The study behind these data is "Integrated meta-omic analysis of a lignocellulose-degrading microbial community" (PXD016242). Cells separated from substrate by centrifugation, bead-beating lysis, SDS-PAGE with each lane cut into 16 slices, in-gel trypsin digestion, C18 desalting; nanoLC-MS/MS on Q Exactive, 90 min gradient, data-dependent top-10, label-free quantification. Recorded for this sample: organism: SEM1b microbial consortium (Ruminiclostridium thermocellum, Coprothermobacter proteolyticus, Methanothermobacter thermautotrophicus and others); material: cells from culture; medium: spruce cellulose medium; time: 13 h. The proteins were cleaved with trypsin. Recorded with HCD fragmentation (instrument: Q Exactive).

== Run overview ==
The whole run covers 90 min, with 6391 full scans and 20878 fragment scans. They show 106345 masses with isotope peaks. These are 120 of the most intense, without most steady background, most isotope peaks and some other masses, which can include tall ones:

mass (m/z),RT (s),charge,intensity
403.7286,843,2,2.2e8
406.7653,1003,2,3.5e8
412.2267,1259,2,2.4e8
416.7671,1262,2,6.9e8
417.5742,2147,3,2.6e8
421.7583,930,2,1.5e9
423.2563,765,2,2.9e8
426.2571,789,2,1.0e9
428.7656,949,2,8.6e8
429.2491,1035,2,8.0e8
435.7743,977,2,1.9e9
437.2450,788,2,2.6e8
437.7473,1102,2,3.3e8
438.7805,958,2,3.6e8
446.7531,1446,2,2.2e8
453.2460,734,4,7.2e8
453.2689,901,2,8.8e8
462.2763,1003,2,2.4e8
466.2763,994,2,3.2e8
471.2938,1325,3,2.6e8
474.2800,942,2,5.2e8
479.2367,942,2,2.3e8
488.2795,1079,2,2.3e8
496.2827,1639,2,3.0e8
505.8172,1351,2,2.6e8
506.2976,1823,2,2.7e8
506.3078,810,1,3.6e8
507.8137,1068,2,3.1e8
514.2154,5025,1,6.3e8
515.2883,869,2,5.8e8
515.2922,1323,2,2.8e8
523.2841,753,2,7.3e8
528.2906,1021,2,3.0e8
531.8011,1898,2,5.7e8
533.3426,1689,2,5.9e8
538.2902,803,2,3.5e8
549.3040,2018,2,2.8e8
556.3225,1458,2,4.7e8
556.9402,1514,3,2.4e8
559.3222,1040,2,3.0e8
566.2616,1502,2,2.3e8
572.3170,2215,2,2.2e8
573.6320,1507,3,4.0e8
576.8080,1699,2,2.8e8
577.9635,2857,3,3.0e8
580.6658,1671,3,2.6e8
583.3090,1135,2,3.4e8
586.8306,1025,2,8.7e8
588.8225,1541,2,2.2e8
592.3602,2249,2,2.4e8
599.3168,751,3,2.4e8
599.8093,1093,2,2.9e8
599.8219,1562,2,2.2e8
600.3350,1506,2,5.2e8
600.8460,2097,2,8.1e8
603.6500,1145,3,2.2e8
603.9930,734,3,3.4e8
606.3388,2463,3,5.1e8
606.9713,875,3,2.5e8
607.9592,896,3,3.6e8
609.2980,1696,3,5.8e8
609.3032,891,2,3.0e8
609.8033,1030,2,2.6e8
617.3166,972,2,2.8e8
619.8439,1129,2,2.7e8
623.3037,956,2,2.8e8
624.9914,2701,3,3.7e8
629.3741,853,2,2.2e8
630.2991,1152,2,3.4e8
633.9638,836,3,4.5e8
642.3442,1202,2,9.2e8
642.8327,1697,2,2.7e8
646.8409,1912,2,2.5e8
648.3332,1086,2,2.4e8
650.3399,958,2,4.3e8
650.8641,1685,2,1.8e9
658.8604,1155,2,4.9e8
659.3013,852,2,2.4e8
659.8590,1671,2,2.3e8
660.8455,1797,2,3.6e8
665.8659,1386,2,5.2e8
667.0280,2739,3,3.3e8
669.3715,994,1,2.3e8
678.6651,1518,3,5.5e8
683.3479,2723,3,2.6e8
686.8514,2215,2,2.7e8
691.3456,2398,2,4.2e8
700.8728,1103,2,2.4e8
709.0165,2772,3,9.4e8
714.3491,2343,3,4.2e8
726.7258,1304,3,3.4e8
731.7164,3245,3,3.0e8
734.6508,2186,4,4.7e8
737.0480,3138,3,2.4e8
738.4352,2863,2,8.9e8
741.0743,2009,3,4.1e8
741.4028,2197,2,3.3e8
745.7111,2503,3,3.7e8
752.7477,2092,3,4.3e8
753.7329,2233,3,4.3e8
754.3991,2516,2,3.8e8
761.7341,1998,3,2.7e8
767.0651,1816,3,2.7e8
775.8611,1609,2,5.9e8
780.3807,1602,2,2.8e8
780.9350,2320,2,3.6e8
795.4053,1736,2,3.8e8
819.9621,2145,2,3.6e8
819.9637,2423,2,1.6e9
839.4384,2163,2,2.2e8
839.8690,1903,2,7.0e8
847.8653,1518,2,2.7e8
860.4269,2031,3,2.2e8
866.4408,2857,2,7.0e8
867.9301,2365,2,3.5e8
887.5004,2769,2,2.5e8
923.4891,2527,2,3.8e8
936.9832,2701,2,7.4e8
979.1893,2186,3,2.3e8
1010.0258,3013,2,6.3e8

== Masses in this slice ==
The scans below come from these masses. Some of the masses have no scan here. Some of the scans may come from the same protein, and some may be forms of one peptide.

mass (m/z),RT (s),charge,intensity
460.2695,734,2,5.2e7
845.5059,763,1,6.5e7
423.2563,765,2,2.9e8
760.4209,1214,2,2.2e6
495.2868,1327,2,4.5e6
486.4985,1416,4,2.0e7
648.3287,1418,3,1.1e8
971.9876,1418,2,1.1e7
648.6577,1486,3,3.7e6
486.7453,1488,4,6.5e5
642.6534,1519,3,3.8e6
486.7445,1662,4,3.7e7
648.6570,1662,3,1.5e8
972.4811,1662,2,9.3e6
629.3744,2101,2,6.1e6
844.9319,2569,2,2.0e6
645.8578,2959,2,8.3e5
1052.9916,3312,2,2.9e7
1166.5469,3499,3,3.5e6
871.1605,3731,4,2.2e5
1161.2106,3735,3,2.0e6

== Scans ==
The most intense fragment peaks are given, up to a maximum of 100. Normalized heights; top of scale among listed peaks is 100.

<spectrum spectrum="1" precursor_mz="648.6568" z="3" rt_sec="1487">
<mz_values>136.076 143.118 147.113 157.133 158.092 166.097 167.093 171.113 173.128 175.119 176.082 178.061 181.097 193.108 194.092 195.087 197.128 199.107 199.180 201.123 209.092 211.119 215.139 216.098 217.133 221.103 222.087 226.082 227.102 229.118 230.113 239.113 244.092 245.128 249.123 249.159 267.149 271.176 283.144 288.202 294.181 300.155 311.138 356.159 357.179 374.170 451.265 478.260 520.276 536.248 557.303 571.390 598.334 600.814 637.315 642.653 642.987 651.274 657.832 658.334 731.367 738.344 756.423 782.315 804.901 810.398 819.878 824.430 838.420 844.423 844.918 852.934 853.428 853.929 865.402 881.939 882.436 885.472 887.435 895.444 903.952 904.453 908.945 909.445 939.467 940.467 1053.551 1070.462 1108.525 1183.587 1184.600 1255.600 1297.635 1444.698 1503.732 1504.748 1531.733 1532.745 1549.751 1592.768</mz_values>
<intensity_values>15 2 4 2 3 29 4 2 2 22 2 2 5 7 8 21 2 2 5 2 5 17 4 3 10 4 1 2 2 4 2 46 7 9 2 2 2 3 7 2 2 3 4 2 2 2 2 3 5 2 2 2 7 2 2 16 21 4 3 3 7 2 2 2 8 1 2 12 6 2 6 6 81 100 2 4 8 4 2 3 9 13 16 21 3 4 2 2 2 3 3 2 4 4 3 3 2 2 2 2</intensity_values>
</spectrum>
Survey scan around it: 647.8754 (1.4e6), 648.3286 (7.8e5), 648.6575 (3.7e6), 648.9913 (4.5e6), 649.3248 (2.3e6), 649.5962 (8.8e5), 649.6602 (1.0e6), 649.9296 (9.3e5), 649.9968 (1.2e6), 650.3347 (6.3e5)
Peak annotations: 175.12 (y1 +R), 288.20 (y2 +I), 451.27 (y3 +Y), 598.33 (y4 +F), 824.43 (y6 +PQ[Deamidated]), 600.81 (y9^2 +GYR), 657.83 (y10^2 +N), 731.37 (y11^2 +F), 804.90 (y12^2 +F), 853.43 (y13^2 +P), 903.95 (y14^2 +T), 239.11 (b2 +HT), 158.09 (y1-NH3), 271.18 (y2-NH3), 1183.59 (y9-NH3), 1297.64 (y10-NH3), 1444.70 (y11-NH3), 844.92 (y13-NH3^2), 895.44 (y14-NH3^2), 221.10 (b2-H2O), 738.34 (b12-H2O^2), 819.88 (b13-H2O^2), 211.12 (a2), 642.65 (parent-H2O^3), 642.99 (parent-NH3^3), 171.11 (internal TP-CO), 181.10 (internal TP-H2O), 199.11 (internal TP), 217.13 (internal PF-CO), 227.10 (internal PQ[Deamidated]), 245.13 (internal PF), 283.14 (internal FY-CO), 311.14 (internal FY), 374.17 (internal PQ[Deamidated]F), 136.08 (Y immonium), 658.33 (y10^2 13C), 853.93 (y13^2 13C), 904.45 (y14^2 13C), 1184.60 (y9-NH3 13C)
Putative peptide: HTPFFNGYRPQ[Deamidated]FYIR (almost certain)
Protein: Elongation factor Tu (tuf, B5Y989, Coprothermobacter proteolyticus)

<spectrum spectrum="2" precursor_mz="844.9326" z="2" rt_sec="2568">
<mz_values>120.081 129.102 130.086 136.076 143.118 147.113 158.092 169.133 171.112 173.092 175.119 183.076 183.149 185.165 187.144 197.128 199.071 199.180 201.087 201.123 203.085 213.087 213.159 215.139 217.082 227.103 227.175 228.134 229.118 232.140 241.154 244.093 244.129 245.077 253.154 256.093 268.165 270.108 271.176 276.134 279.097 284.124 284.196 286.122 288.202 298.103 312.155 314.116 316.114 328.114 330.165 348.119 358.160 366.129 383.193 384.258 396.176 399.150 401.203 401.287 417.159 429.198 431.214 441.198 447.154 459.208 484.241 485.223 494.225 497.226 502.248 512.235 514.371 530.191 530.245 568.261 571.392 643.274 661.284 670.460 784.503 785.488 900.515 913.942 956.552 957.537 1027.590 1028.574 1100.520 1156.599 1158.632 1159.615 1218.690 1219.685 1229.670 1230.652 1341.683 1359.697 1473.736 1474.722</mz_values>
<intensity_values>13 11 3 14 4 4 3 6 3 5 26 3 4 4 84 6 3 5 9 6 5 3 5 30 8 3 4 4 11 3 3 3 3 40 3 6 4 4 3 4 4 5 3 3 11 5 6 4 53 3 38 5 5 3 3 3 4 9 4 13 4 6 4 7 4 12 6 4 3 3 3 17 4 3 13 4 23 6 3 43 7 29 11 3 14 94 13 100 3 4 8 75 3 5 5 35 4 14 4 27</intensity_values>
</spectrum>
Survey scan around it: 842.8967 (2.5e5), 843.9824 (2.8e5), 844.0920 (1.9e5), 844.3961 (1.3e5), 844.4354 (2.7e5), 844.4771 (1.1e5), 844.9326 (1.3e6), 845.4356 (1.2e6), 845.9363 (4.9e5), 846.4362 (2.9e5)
Peak annotations: 175.12 (y1 +R), 288.20 (y2 +L), 401.29 (y3 +L), 514.37 (y4 +L), 571.39 (y5 +G), 670.46 (y6 +V), 785.49 (y7 +N[Deamidated]), 900.52 (y8 +D), 957.54 (y9 +G), 1028.57 (y10 +A), 1159.62 (y11 +M), 1230.65 (y12 +A), 1359.70 (y13 +E), 1474.72 (y14 +D), 215.14 (b2 +TL), 330.17 (b3 +D), 459.21 (b4 +E), 530.25 (b5 +A), 661.28 (b6 +M), 158.09 (y1-NH3), 271.18 (y2-NH3), 384.26 (y3-NH3), 1341.68 (y13-H2O), 197.13 (b2-H2O), 312.16 (b3-H2O), 441.20 (b4-H2O), 512.24 (b5-H2O), 643.27 (b6-H2O), 187.14 (a2), 431.21 (a4), 502.25 (a5), 143.12 (internal GL-CO), 171.11 (internal GL), 173.09 (internal EA-CO), 183.08 (internal EA-H2O), 199.18 (internal LL-CO), 201.09 (internal EA), 201.12 (internal LD-CO), 203.09 (internal AM), 217.08 (internal DE-CO), 227.18 (internal LL), 229.12 (internal LD), 244.09 (internal AGD), 245.08 (internal DE), 284.20 (internal GLL), 298.10 (internal DEA-H2O), 316.11 (internal DEA), 358.16 (internal LDE), 429.20 (internal LDEA), 447.15 (internal DEAM)
Putative peptide: TLDEAMAGDN[Deamidated]VGLLLR (almost certain)
Protein: Elongation factor Tu (tuf, B5Y989, Coprothermobacter proteolyticus)

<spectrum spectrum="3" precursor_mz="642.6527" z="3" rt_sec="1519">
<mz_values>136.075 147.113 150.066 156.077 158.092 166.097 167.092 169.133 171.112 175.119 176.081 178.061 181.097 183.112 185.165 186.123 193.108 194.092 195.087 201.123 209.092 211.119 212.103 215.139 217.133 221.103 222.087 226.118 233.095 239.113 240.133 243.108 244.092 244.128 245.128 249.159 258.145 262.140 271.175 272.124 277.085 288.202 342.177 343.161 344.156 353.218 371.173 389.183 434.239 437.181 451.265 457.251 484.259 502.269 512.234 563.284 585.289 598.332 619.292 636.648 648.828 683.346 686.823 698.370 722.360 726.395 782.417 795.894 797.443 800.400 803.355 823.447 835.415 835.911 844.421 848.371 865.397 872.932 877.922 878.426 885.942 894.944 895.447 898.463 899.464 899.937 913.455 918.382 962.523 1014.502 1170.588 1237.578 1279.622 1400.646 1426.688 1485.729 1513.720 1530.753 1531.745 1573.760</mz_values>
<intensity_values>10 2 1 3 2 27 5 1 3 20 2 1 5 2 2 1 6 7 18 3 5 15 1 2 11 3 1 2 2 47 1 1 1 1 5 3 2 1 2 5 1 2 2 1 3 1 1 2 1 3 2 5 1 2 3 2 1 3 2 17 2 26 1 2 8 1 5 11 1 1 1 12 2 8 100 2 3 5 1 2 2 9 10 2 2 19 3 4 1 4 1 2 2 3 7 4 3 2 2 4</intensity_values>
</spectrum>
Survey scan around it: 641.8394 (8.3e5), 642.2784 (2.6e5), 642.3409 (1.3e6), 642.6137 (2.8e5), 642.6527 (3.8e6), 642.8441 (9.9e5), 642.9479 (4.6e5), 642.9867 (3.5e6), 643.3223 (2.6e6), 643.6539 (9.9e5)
Against scan 1, this peptide measures about 18.01 Da lighter. Recurring here: scan 1's b2, y1, y2, y3 and y4. Shifted by that mass, divided by the ion's charge: scan 1's y10^2 to 648.83, y11^2 to 722.36, y12^2 to 795.89, y13^2 to 844.42, y14^2 to 894.94.
Peak annotations: 175.12 (y1 +R), 288.20 (y2 +I), 451.27 (y3 +Y), 598.33 (y4 +F), 726.40 (y5 +Q), 823.45 (y6 +P), 648.83 (y10^2), 722.36 (y11^2 +F), 795.89 (y12^2 +F), 844.42 (y13^2 +P), 563.28 (y13^3), 894.94 (y14^2 +T), 239.11 (b2 +HT), 158.09 (y1-NH3), 271.18 (y2-NH3), 434.24 (y3-NH3), 962.52 (y7-NH3), 1279.62 (y10-NH3), 1426.69 (y11-NH3), 1573.76 (y12-NH3), 835.91 (y13-NH3^2), 885.94 (y14-H2O^2), 221.10 (b2-H2O), 211.12 (a2), 636.65 (parent-H2O^3), 217.13 (internal PF-CO), 226.12 (internal PQ), 245.13 (internal PF), 136.08 (Y immonium), 895.45 (y14^2 13C)
Putative peptide: HTPFFN[Ammonia-loss]GYRPQFYIR (more likely than not)
Protein: Elongation factor Tu (tuf, B5Y989, Coprothermobacter proteolyticus), if the peptide is right

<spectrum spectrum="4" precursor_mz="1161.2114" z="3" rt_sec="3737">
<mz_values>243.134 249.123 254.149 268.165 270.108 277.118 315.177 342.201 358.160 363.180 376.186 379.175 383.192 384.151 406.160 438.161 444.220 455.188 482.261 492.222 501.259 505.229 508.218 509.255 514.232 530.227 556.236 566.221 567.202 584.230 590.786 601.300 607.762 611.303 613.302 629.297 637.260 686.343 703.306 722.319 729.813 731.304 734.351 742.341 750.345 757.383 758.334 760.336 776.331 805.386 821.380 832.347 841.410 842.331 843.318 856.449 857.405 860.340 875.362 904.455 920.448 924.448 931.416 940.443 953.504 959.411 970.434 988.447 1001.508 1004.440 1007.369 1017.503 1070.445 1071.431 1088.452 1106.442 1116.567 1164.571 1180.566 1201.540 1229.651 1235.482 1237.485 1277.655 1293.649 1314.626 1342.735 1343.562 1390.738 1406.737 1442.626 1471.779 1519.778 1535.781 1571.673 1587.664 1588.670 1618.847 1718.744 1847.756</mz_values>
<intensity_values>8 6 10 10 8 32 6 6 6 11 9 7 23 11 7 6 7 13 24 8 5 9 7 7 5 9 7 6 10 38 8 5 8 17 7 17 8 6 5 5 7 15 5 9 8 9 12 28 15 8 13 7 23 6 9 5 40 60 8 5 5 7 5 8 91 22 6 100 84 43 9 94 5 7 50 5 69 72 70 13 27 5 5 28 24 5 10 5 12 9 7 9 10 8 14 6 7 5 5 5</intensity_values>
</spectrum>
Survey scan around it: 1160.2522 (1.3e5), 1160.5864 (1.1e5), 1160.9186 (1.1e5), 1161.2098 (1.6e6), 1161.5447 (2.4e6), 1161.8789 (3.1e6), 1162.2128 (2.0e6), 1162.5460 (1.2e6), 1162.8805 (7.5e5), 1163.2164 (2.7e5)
Peak annotations: 379.18 (y3 +GM[Oxidation]R), 508.22 (y4 +E), 637.26 (y5 +E), 750.35 (y6 +L), 821.38 (y7 +A), 920.45 (y8 +V), 1017.50 (y9 +P), 509.26 (y9^2), 1180.57 (y10 +Y), 590.79 (y10^2), 1293.65 (y11 +I), 1406.74 (y12 +L), 1535.78 (y13 +E), 383.19 (b4), 482.26 (b5 +V), 611.30 (b6 +E), 742.34 (b7 +M), 841.41 (b8 +V), 988.45 (b9 +M[Oxidation]), 1442.63 (b14), 1571.67 (b15 +E), 1718.74 (b16 +F), 315.18 (y3-CH4SO), 444.22 (y4-CH4SO), 686.34 (y6-CH4SO), 757.38 (y7-CH4SO), 856.45 (y8-CH4SO), 953.50 (y9-CH4SO), 1116.57 (y10-CH4SO), 1229.65 (y11-CH4SO), 1342.74 (y12-CH4SO), 1471.78 (y13-CH4SO), 924.45 (b9-CH4SO), 970.43 (b9-H2O), 254.15 (internal PGV), 268.17 (internal PVA), 270.11 (internal DPG), 342.20 (internal VEL), 358.16 (internal EVE), 376.19 (internal FEV), 384.15 (internal PGDN), 406.16 (internal EFE), 455.19 (internal PGDNA), 505.23 (internal EFEV), 514.23 (internal PGVEM), 584.23 (internal PGDNAE), 613.30 (internal PGVEMV)
Putative peptide: LDPGVEMVM[Oxidation]PGDNAEFEVELIYPVALEEGM[Oxidation]R (about even) or LDPGVEM[Oxidation]VMPGDNAEFEVELIYPVALEEGM[Oxidation]R (less likely)
Localization is not certain.
Protein: Elongation factor Tu (tuf, B5Y989, Coprothermobacter proteolyticus)

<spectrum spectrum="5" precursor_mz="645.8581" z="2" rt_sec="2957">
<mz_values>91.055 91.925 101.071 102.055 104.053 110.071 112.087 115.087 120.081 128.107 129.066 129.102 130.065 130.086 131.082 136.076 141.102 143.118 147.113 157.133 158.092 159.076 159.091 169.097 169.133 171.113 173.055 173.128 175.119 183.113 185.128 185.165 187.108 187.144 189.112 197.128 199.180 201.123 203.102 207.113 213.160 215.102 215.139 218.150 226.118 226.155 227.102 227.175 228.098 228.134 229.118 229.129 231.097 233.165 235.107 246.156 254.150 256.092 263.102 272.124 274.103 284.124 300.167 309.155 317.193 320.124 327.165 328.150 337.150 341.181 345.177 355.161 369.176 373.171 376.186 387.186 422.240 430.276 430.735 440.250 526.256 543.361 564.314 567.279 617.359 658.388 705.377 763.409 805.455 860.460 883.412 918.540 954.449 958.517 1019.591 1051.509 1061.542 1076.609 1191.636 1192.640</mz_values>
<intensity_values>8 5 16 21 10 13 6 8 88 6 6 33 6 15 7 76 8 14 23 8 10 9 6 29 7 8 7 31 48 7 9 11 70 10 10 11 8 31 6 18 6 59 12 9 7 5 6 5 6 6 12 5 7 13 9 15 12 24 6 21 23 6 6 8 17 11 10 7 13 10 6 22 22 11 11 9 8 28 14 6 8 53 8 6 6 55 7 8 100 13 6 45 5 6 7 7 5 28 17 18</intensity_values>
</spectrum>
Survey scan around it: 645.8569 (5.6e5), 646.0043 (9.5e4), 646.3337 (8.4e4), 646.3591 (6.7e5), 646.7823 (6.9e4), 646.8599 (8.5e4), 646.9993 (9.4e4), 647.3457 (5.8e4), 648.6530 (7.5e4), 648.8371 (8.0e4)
Peak annotations: 175.12 (y1 +R), 246.16 (y2 +A), 317.19 (y3 +A), 430.28 (y4 +L), 543.36 (y5 +I), 658.39 (y6 +D), 805.46 (y7 +F), 918.54 (y8 +L), 1019.59 (y9 +T), 1076.61 (y10 +G), 1191.64 (y11 +D), 215.10 (b2 +VD), 272.12 (b3 +G), 373.17 (b4 +T), 158.09 (y1-NH3), 229.13 (y2-NH3), 300.17 (y3-NH3), 355.16 (b4-H2O), 187.11 (a2), 345.18 (a4), 131.08 (internal GT-CO), 157.13 (internal LA-CO), 159.08 (internal GT), 173.06 (internal DG), 185.13 (internal LA), 187.14 (internal TL-CO), 197.13 (internal TL-H2O), 199.18 (internal IL-CO), 201.12 (internal DI-CO), 215.14 (internal TL), 227.18 (internal IL), 229.12 (internal DI), 235.11 (internal FD-CO), 256.09 (internal DGT-H2O), 263.10 (internal FD), 274.10 (internal DGT), 376.19 (internal LFD), 387.19 (internal DGTL), 112.09 (R-NH3 immonium), 120.08 (F immonium), 1192.64 (y11 13C)
Putative peptide: VDGTLFDILAAR (almost certain)
Protein: DNA polymerase subunit beta (HA285_04475, A0A7J4MVW0, Methanothermobacter thermautotrophicus)

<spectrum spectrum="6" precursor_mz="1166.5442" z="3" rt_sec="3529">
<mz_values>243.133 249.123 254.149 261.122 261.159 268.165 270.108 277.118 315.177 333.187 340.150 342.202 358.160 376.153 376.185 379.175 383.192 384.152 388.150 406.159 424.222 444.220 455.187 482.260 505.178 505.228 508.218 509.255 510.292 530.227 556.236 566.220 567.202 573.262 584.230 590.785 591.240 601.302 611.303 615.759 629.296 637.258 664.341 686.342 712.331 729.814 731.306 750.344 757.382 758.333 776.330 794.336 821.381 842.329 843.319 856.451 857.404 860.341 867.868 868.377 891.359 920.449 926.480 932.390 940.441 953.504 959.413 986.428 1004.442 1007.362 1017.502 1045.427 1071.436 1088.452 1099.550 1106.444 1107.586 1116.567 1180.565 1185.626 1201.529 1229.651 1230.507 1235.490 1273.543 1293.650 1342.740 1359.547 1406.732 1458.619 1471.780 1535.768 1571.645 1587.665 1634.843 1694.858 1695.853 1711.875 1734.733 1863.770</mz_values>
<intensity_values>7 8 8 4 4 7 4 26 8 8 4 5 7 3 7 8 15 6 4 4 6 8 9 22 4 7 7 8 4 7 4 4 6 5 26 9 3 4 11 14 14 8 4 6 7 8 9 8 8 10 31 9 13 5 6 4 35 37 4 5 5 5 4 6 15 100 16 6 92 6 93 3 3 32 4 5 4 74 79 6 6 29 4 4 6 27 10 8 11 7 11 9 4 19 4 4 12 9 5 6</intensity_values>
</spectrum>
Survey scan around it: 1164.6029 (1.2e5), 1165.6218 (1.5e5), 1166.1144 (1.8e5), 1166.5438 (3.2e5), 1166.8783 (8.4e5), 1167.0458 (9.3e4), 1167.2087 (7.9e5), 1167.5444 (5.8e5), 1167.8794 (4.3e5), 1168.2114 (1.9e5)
Peak annotations: 379.18 (y3 +GM[Oxidation]R), 508.22 (y4 +E), 637.26 (y5 +E), 750.34 (y6 +L), 821.38 (y7 +A), 920.45 (y8 +V), 1017.50 (y9 +P), 509.26 (y9^2), 1180.57 (y10 +Y), 590.79 (y10^2), 1293.65 (y11 +I), 1406.73 (y12 +L), 1535.77 (y13 +E), 1634.84 (y14 +V), 383.19 (b4), 482.26 (b5 +V), 611.30 (b6 +E), 1004.44 (b9 +MVM[Dioxidation]), 1273.54 (b12 +PGD), 1458.62 (b14 +NA), 1587.67 (b15 +E), 1734.73 (b16 +F), 1863.77 (b17 +E), 315.18 (y3-CH4SO), 444.22 (y4-CH4SO), 573.26 (y5-CH4SO), 686.34 (y6-CH4SO), 757.38 (y7-CH4SO), 856.45 (y8-CH4SO), 953.50 (y9-CH4SO), 1116.57 (y10-CH4SO), 1229.65 (y11-CH4SO), 1342.74 (y12-CH4SO), 1471.78 (y13-CH4SO), 986.43 (b9-H2O), 254.15 (internal PGV), 268.17 (internal PVA), 270.11 (internal DPG), 340.15 (internal EVE-H2O), 342.20 (internal VEL), 358.16 (internal EVE), 376.19 (internal FEV), 384.15 (internal PGDN), 388.15 (internal EFE-H2O), 406.16 (internal EFE), 455.19 (internal PGDNA), 505.23 (internal EFEV), 510.29 (internal PVALE), 584.23 (internal PGDNAE)
Putative peptide: LDPGVEMVM[Dioxidation]PGDNAEFEVELIYPVALEEGM[Oxidation]R (about even) or LDPGVEM[Dioxidation]VMPGDNAEFEVELIYPVALEEGM[Oxidation]R (less likely)
Localization is not certain.
Protein: Elongation factor Tu (tuf, B5Y989, Coprothermobacter proteolyticus)

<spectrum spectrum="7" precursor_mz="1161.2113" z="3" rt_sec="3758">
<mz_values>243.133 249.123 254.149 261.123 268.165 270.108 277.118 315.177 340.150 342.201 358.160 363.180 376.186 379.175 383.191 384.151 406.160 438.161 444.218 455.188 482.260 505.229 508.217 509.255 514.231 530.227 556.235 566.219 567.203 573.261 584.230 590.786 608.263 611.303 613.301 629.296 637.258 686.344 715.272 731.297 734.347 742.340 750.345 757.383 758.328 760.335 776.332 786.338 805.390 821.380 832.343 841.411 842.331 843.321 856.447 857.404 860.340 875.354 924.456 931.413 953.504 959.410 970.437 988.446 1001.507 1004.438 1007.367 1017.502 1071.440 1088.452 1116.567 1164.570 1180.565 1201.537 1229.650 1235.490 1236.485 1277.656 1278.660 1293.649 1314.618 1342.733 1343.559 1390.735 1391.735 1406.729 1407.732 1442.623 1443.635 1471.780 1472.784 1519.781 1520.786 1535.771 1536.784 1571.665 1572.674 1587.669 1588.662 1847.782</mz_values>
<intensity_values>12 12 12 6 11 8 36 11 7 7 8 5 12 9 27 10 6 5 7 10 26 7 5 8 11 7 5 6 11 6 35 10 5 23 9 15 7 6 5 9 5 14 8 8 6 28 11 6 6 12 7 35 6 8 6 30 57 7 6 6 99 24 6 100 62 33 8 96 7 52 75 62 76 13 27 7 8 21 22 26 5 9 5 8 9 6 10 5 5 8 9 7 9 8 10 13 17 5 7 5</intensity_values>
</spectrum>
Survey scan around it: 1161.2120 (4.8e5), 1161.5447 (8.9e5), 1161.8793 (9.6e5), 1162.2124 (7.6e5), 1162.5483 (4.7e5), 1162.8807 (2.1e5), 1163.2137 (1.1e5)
Peak annotations: 379.18 (y3 +GM[Oxidation]R), 508.22 (y4 +E), 637.26 (y5 +E), 750.35 (y6 +L), 821.38 (y7 +A), 1017.50 (y9 +PV), 509.26 (y9^2), 1180.57 (y10 +Y), 590.79 (y10^2), 1293.65 (y11 +I), 1406.73 (y12 +L), 1535.77 (y13 +E), 383.19 (b4), 482.26 (b5 +V), 611.30 (b6 +E), 742.34 (b7 +M), 841.41 (b8 +V), 988.45 (b9 +M[Oxidation]), 1442.62 (b14), 1571.67 (b15 +E), 1847.78 (b17 +FE), 315.18 (y3-CH4SO), 444.22 (y4-CH4SO), 573.26 (y5-CH4SO), 686.34 (y6-CH4SO), 757.38 (y7-CH4SO), 856.45 (y8-CH4SO), 953.50 (y9-CH4SO), 1116.57 (y10-CH4SO), 1229.65 (y11-CH4SO), 1342.73 (y12-CH4SO), 1471.78 (y13-CH4SO), 970.44 (b9-H2O), 254.15 (internal PGV), 268.17 (internal PVA), 270.11 (internal DPG), 340.15 (internal EVE-H2O), 342.20 (internal VEL), 358.16 (internal EVE), 376.19 (internal FEV), 384.15 (internal PGDN), 406.16 (internal EFE), 455.19 (internal PGDNA), 505.23 (internal EFEV), 514.23 (internal PGVEM), 584.23 (internal PGDNAE), 613.30 (internal PGVEMV), 1407.73 (y12 13C), 1443.64 (b14 13C), 1472.78 (y13-CH4SO 13C), 1536.78 (y13 13C), 1572.67 (b15 13C)
Putative peptide: LDPGVEMVM[Oxidation]PGDNAEFEVELIYPVALEEGM[Oxidation]R (highly likely) or LDPGVEM[Oxidation]VMPGDNAEFEVELIYPVALEEGM[Oxidation]R (less likely)
Localization is not certain.
Protein: Elongation factor Tu (tuf, B5Y989, Coprothermobacter proteolyticus)

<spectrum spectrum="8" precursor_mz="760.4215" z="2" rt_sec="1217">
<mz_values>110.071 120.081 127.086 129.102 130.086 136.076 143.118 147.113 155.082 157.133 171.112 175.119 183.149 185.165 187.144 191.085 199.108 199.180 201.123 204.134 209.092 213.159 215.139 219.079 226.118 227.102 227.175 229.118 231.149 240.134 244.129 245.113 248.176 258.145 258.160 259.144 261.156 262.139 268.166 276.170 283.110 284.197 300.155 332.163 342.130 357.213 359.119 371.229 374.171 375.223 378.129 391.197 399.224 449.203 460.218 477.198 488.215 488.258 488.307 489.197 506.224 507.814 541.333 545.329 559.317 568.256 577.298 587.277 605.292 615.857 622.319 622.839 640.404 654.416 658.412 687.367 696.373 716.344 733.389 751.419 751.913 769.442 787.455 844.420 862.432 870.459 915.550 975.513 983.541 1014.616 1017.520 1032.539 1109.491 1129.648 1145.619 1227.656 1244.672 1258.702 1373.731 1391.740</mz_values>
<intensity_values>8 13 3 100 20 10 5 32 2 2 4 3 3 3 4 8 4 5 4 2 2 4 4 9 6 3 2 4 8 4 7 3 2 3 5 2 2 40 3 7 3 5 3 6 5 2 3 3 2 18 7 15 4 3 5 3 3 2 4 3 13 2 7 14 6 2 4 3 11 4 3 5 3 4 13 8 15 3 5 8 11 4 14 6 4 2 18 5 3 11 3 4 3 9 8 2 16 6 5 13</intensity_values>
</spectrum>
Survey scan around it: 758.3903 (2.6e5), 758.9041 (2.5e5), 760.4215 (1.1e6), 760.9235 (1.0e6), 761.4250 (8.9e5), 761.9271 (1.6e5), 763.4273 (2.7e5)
Peak annotations: 147.11 (y1 +K), 658.41 (y6), 787.46 (y7 +E), 1244.67 (y11), 622.84 (y11^2), 1391.74 (y12 +F), 696.37 (y12^2), 276.17 (b2 +KF), 733.39 (b6), 862.43 (b7 +E), 1373.73 (b12), 687.37 (b12^2), 129.10 (y1-H2O), 130.09 (y1-NH3), 640.40 (y6-H2O), 769.44 (y7-H2O), 258.16 (b2-H2O), 259.14 (b2-NH3), 844.42 (b7-H2O), 622.32 (b11-NH3^2), 248.18 (a2), 751.42 (parent-H2O^2), 751.91 (parent-NH3^2), 284.20 (internal IVA), 399.22 (internal DIVA), 120.08 (F immonium)
Putative peptide: KFSIEQEDIVAIK (less likely) or KFSIEQEIDVAIK (less likely)
The order of two neighbouring residues is in doubt.
Protein: von Willebrand factor type A (TEPIRE1_1555, F4LVK3, Tepidanaerobacter acetatoxydans), if the peptide is right

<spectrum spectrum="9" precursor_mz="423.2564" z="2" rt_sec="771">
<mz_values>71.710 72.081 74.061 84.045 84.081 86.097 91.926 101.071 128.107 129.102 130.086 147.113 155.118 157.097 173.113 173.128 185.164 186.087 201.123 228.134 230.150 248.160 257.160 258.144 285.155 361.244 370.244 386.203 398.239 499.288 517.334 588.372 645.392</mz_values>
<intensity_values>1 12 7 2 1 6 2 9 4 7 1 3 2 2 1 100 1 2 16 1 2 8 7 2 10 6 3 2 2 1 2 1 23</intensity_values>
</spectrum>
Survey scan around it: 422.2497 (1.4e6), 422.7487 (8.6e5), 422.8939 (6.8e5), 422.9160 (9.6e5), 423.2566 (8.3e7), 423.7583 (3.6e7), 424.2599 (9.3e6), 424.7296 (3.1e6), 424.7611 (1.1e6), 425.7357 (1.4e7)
Peak annotations: 147.11 (y1 +K), 248.16 (y2 +T), 361.24 (y3 +I), 517.33 (y5 +GV), 588.37 (y6 +A), 645.39 (y7 +G), 201.12 (b2 +TV), 258.14 (b3 +G), 386.20 (b5 +AG), 129.10 (y1-H2O), 130.09 (y1-NH3), 74.06 (a1), 173.13 (a2), 230.15 (a3), 157.10 (internal VG), 186.09 (internal GAG), 228.13 (internal VGA), 285.16 (internal VGAG), 72.08 (V immonium), 84.08 (K-NH3 immonium), 86.10 (L/I immonium)
Putative peptide: TVGAGVITK (almost certain)
Protein: Elongation factor Tu (tuf, B5Y989, Coprothermobacter proteolyticus)

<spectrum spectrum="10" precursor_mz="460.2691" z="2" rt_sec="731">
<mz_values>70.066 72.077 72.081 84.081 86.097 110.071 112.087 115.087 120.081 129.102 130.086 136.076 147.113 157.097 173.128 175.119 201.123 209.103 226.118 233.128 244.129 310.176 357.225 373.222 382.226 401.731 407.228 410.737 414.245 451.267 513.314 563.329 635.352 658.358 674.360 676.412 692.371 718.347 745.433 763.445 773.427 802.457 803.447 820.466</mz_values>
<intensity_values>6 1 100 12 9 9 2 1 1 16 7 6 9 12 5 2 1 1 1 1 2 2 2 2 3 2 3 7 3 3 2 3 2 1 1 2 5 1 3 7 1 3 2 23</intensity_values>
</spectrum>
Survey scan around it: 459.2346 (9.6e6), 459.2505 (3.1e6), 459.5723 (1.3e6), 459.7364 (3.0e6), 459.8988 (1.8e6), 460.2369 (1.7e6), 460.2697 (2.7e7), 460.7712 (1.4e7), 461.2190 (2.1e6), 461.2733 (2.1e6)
Peak annotations: 147.11 (y1 +K), 310.18 (y2 +Y), 407.23 (y3 +P), 563.33 (y4 +R), 676.41 (y5 +I), 763.45 (y6 +S), 382.23 (y6^2), 820.47 (y7 +G), 410.74 (y7^2), 157.10 (b2 +VG), 244.13 (b3 +S), 513.31 (b5 +IR), 773.43 (b7 +PY), 130.09 (y1-NH3), 745.43 (y6-H2O), 373.22 (y6-H2O^2), 802.46 (y7-H2O), 803.45 (y7-NH3), 401.73 (y7-H2O^2), 226.12 (b3-H2O), 129.10 (a2), 451.27 (parent-H2O^2), 173.13 (internal SI-CO), 201.12 (internal SI), 357.23 (internal SIR), 414.25 (internal GSIR), 70.07 (P immonium), 72.08 (V immonium), 84.08 (K-NH3 immonium), 86.10 (L/I immonium), 112.09 (R-NH3 immonium), 136.08 (Y immonium)
Putative peptide: VGSIRPYK (highly likely)
Protein: Elongation factor Tu (tuf, B5Y989, Coprothermobacter proteolyticus)

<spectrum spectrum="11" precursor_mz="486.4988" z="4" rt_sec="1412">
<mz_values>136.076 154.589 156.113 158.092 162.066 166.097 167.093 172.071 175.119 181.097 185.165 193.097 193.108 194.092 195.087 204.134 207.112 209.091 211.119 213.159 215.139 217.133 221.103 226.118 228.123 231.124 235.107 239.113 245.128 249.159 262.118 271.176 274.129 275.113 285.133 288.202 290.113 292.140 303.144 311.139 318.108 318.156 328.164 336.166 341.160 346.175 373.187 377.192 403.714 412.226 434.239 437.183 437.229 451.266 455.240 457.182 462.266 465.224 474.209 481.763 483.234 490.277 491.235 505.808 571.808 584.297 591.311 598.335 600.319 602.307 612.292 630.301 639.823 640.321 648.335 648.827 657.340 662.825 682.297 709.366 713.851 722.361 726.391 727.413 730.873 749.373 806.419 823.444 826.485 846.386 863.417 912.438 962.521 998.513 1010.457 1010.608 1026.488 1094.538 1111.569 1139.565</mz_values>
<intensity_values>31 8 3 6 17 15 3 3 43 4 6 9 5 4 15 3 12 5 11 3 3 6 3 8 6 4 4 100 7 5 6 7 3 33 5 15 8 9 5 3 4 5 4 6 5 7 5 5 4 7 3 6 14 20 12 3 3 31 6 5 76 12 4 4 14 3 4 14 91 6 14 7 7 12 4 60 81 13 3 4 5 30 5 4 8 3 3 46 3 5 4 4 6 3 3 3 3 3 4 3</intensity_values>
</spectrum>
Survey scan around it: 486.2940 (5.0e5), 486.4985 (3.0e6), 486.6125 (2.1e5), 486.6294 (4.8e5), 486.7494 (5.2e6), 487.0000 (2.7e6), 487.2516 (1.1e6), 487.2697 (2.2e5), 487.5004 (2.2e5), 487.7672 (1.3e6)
Relative to scan 1, this peptide measures about 0.98 Da lighter. Recurring here: that scan's b2, y1, y2, y3 and y4. Moved by the same mass, divided by the ion's charge: that scan's y6 to 823.44, y9^2 to 600.32, y10^2 to 657.34, y11^2 to 730.87.
Peak annotations: 175.12 (y1 +R), 288.20 (y2 +I), 451.27 (y3 +Y), 598.34 (y4 +F), 726.39 (y5 +Q), 823.44 (y6 +P), 412.23 (y6^2), 490.28 (y7^2 +R), 571.81 (y8^2 +Y), 600.32 (y9^2 +G), 657.34 (y10^2 +N), 730.87 (y11^2 +F), 239.11 (b2 +HT), 336.17 (b3 +P), 483.23 (b4 +F), 630.30 (b5 +F), 158.09 (y1-NH3), 271.18 (y2-NH3), 434.24 (y3-NH3), 709.37 (y5-NH3), 806.42 (y6-NH3), 403.71 (y6-NH3^2), 962.52 (y7-NH3), 481.76 (y7-NH3^2), 648.83 (y10-NH3^2), 722.36 (y11-NH3^2), 221.10 (b2-H2O), 318.16 (b3-H2O), 465.22 (b4-H2O), 612.29 (b5-H2O), 474.21 (b8-NH3^2), 211.12 (a2), 455.24 (a4), 602.31 (a5), 172.07 (internal NG), 217.13 (internal PF-CO), 226.12 (internal PQ), 245.13 (internal PF), 262.12 (internal FN), 311.14 (internal FY), 328.16 (internal TPF-H2O), 346.18 (internal TPF), 373.19 (internal PQF), 377.19 (internal GYR), 491.24 (internal NGYR), 136.08 (Y immonium)
Putative peptide: HTPFFNGYRPQFYIR (almost certain)
Protein: Elongation factor Tu (tuf, B5Y989, Coprothermobacter proteolyticus)

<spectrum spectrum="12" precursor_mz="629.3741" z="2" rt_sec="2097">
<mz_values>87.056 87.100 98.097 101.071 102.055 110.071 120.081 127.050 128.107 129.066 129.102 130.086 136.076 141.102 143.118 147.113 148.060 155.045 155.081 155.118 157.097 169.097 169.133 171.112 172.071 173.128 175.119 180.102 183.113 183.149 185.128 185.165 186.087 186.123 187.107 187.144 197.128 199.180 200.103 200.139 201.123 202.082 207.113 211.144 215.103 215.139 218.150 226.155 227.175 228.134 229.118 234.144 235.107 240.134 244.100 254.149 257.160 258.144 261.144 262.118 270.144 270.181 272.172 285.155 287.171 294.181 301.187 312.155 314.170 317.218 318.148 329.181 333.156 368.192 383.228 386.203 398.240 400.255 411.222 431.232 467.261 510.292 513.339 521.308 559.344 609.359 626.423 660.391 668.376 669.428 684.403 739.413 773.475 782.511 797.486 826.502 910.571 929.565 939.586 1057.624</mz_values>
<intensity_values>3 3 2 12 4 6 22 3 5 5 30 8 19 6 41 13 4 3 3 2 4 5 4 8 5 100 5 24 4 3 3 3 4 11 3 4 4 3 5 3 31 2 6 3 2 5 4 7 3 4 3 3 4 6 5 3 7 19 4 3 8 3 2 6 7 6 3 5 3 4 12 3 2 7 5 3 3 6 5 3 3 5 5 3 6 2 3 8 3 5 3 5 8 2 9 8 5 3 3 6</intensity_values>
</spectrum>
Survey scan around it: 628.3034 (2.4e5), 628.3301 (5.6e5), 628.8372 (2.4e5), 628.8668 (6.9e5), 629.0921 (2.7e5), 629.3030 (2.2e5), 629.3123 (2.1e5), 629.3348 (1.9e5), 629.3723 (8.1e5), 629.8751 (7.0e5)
Relative to scan 9, this peptide measures about 412.24 Da heavier. Recurring here: that scan's b2, b3 and b5. Shifted by that mass: scan 9's y1 to 559.34 (y4 here), y2 to 660.39 (y5 here), y3 to 773.48 (y6 here), y5 to 929.57 (y8 here), y7 to 1057.62 (y10 here).
Peak annotations: 148.06 (y1 +E), 261.14 (y2 +L), 559.34 (y4 +K[Carbamidomethyl]L), 660.39 (y5 +T), 773.48 (y6 +I), 929.57 (y8 +GV), 1057.62 (y10 +GA), 201.12 (b2 +TV), 258.14 (b3 +G), 329.18 (b4 +A), 386.20 (b5 +G), 183.11 (b2-H2O), 240.13 (b3-H2O), 368.19 (b5-H2O), 467.26 (b6-H2O), 173.13 (a2), 301.19 (a4), 186.09 (internal GAG), 228.13 (internal VGA), 270.18 (internal GVI), 285.16 (internal VGAG), 400.26 (internal ITK[Carbamidomethyl]), 513.34 (internal ITK[Carbamidomethyl]L), 102.06 (E immonium)
Putative peptide: TVGAGVITK[Carbamidomethyl]LLE (more likely than not)
Protein: Elongation factor Tu (tuf, B5Y989, Coprothermobacter proteolyticus), if the peptide is right

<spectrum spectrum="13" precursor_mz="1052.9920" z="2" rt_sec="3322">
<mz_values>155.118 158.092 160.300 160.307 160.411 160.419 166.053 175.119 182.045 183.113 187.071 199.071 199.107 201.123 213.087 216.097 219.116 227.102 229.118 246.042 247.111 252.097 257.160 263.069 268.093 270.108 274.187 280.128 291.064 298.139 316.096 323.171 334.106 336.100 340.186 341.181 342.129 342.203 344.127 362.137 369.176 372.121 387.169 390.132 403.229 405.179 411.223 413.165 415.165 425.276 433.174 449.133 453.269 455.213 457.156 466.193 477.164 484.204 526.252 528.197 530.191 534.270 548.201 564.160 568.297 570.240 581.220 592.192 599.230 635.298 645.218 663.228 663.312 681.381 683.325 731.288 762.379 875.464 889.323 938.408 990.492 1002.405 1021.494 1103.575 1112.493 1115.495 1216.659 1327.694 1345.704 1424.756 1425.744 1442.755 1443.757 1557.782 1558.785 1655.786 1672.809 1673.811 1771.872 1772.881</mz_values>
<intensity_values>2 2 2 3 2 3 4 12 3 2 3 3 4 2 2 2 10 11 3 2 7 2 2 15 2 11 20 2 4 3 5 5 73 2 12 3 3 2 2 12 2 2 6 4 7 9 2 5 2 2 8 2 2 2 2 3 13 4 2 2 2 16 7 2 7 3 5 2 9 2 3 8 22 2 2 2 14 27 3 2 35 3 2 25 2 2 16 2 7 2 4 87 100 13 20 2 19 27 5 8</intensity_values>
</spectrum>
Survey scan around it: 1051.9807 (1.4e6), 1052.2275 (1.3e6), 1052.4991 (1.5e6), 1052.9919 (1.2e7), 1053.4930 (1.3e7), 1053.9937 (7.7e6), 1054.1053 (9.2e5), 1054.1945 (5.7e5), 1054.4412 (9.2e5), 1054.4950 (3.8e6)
Peak annotations: none
Putative peptide: no reliable match

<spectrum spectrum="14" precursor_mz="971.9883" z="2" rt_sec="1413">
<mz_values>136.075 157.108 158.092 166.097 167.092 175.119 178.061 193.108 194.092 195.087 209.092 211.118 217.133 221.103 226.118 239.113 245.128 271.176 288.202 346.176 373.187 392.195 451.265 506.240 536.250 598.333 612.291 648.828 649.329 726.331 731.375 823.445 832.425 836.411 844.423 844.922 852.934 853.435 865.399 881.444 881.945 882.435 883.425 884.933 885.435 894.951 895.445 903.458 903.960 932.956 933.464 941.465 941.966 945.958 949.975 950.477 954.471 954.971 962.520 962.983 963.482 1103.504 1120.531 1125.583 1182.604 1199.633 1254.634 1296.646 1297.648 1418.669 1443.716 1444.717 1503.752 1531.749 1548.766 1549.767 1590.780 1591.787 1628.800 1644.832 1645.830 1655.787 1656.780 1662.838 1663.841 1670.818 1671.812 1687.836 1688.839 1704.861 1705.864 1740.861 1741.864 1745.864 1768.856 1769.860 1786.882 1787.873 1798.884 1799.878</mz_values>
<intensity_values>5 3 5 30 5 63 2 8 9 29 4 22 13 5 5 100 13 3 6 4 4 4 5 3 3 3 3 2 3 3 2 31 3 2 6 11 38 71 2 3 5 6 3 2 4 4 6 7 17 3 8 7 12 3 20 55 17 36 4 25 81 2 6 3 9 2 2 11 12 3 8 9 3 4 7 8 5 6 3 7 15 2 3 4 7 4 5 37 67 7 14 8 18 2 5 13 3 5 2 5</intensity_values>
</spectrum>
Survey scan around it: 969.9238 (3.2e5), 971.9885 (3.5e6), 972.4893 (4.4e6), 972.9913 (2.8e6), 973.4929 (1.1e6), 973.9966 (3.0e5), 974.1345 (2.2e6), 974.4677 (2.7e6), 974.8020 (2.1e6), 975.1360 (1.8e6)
The same neutral mass as scan 11, in a different charge state and at about the same time. The peaks in common include that scan's b2, y1, y2, y3, y4 and y6.
Peak annotations: 175.12 (y1 +R), 288.20 (y2 +I), 451.27 (y3 +Y), 598.33 (y4 +F), 823.45 (y6 +PQ), 1199.63 (y9 +GYR), 1704.86 (y13), 852.93 (y13^2), 903.46 (y14^2 +T), 239.11 (b2 +HT), 1120.53 (b9), 1655.79 (b13), 1768.86 (b14 +I), 884.93 (b14^2), 157.11 (y1-H2O), 158.09 (y1-NH3), 271.18 (y2-NH3), 962.52 (y7-NH3), 1125.58 (y8-NH3), 1182.60 (y9-NH3), 1296.65 (y10-NH3), 648.83 (y10-NH3^2), 1443.72 (y11-NH3), 1590.78 (y12-NH3), 1687.84 (y13-NH3), 844.42 (y13-NH3^2), 894.95 (y14-NH3^2), 221.10 (b2-H2O), 612.29 (b5-H2O), 726.33 (b6-H2O), 1103.50 (b9-NH3), 211.12 (a2), 1740.86 (a14), 962.98 (parent-H2O^2), 963.48 (parent-NH3^2), 217.13 (internal PF-CO), 226.12 (internal PQ), 245.13 (internal PF), 346.18 (internal TPF), 373.19 (internal PQF), 392.20 (internal PFF), 506.24 (internal PFFN), 536.25 (internal PQFY), 649.33 (internal PQFYI), 136.08 (Y immonium), 844.92 (y13-NH3^2 13C), 853.44 (y13^2 13C), 885.44 (b14^2 13C), 895.45 (y14-NH3^2 13C), 1297.65 (y10-NH3 13C), 1444.72 (y11-NH3 13C), 1591.79 (y12-NH3 13C), 1656.78 (b13 13C), 1688.84 (y13-NH3 13C)
Putative peptide: HTPFFNGYRPQFYIR (almost certain)
Protein: Elongation factor Tu (tuf, B5Y989, Coprothermobacter proteolyticus)

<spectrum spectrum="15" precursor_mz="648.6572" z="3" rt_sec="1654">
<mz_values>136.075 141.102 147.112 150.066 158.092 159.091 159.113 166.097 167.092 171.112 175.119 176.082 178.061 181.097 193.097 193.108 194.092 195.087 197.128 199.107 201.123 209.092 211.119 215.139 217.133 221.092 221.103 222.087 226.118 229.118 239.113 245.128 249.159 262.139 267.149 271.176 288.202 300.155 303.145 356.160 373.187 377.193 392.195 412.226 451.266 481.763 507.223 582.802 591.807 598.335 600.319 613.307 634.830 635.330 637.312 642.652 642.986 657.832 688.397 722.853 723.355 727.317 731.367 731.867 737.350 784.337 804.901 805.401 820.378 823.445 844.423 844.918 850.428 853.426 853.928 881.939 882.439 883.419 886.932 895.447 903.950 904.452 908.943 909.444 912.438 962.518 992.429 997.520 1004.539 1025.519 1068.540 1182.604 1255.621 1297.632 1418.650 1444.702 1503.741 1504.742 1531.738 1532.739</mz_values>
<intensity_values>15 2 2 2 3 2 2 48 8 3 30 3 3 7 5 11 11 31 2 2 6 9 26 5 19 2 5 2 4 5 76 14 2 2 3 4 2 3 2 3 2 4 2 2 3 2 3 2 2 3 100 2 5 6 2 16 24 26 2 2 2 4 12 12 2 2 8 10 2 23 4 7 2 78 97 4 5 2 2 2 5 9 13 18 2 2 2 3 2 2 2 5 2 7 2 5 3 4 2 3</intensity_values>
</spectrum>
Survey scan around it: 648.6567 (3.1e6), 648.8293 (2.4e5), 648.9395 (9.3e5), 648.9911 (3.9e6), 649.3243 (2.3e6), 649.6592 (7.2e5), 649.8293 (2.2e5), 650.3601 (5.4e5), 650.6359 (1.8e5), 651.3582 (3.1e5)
The same precursor as scan 1, but 3 min later. A modification may sit on another residue here, which would move the fragments between the two sites. Shared peaks include that scan's y2, y3, y4, y10^2, y11^2, y12^2, y13^2 and y14^2.
Peak annotations: 175.12 (y1 +R), 288.20 (y2 +I), 451.27 (y3 +Y), 598.34 (y4 +F), 823.45 (y6 +PQ), 412.23 (y6^2), 600.32 (y9^2 +GYR), 657.83 (y10^2 +N[Deamidated]), 731.37 (y11^2 +F), 804.90 (y12^2 +F), 853.43 (y13^2 +P), 903.95 (y14^2 +T), 239.11 (b2 +HT), 158.09 (y1-NH3), 271.18 (y2-NH3), 962.52 (y7-NH3), 481.76 (y7-NH3^2), 1182.60 (y9-NH3), 591.81 (y9-NH3^2), 1297.63 (y10-NH3), 1444.70 (y11-NH3), 722.85 (y11-NH3^2), 844.92 (y13-NH3^2), 221.10 (b2-H2O), 727.32 (b6-H2O), 784.34 (b7-H2O), 211.12 (a2), 642.65 (parent-H2O^3), 642.99 (parent-NH3^3), 171.11 (internal TP-CO), 181.10 (internal TP-H2O), 193.10 (internal GY-CO), 199.11 (internal TP), 217.13 (internal PF-CO), 221.09 (internal GY), 226.12 (internal PQ), 245.13 (internal PF), 373.19 (internal PQF), 377.19 (internal GYR), 392.20 (internal PFF), 507.22 (internal PFFN[Deamidated]), 136.08 (Y immonium), 723.36 (y11-NH3^2 13C), 731.87 (y11^2 13C), 805.40 (y12^2 13C), 853.93 (y13^2 13C), 904.45 (y14^2 13C)
Putative peptide: HTPFFN[Deamidated]GYRPQFYIR (almost certain)
Protein: Elongation factor Tu (tuf, B5Y989, Coprothermobacter proteolyticus)

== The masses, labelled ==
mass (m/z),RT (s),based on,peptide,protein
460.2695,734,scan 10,VGSIRPYK,tuf
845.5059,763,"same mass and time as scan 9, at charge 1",TVGAGVITK,tuf
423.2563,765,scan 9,TVGAGVITK,tuf
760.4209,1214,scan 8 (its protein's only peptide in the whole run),KFSIEQEDIVAIK (only a guess),"von Willebrand factor type A (F4LVK3), if the peptide is right (rests on one peptide)"
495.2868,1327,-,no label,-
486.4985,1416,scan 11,HTPFFNGYRPQFYIR,tuf
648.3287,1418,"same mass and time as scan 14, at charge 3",HTPFFNGYRPQFYIR,tuf
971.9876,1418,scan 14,HTPFFNGYRPQFYIR,tuf
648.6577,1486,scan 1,HTPFFNGYRPQ[Deamidated]FYIR,tuf
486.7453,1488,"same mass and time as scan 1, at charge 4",HTPFFNGYRPQ[Deamidated]FYIR,tuf
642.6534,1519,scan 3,HTPFFN[Ammonia-loss]GYRPQFYIR (uncertain),"tuf, if the peptide is right"
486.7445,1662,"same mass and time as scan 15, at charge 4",HTPFFN[Deamidated]GYRPQFYIR,tuf
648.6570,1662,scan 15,HTPFFN[Deamidated]GYRPQFYIR,tuf
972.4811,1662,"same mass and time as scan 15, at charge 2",HTPFFN[Deamidated]GYRPQFYIR,tuf
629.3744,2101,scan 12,TVGAGVITK[Carbamidomethyl]LLE (uncertain),"tuf, if the peptide is right"
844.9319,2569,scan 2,TLDEAMAGDN[Deamidated]VGLLLR,tuf
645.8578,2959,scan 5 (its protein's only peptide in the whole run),VDGTLFDILAAR,DNA polymerase subunit beta (A0A7J4MVW0) (rests on one peptide)
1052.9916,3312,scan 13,no label,-
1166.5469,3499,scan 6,LDPGVEMVM[Dioxidation]PGDNAEFEVELIYPVALEEGM[Oxidation]R (site uncertain),tuf
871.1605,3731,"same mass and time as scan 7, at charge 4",LDPGVEMVM[Oxidation]PGDNAEFEVELIYPVALEEGM[Oxidation]R (site uncertain),tuf
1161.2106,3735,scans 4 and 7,LDPGVEMVM[Oxidation]PGDNAEFEVELIYPVALEEGM[Oxidation]R (site uncertain),tuf

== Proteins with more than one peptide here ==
- Scans 1, 2, 4, 6, 7, 9, 10, 11, 14 and 15: 5 peptides of Elongation factor Tu (tuf, B5Y989, Coprothermobacter proteolyticus). These scans cover residues 276-291, 307-314, 331-345, 355-385 and 394-402 of its 405 residues. Scans 3 and 12 may belong here too.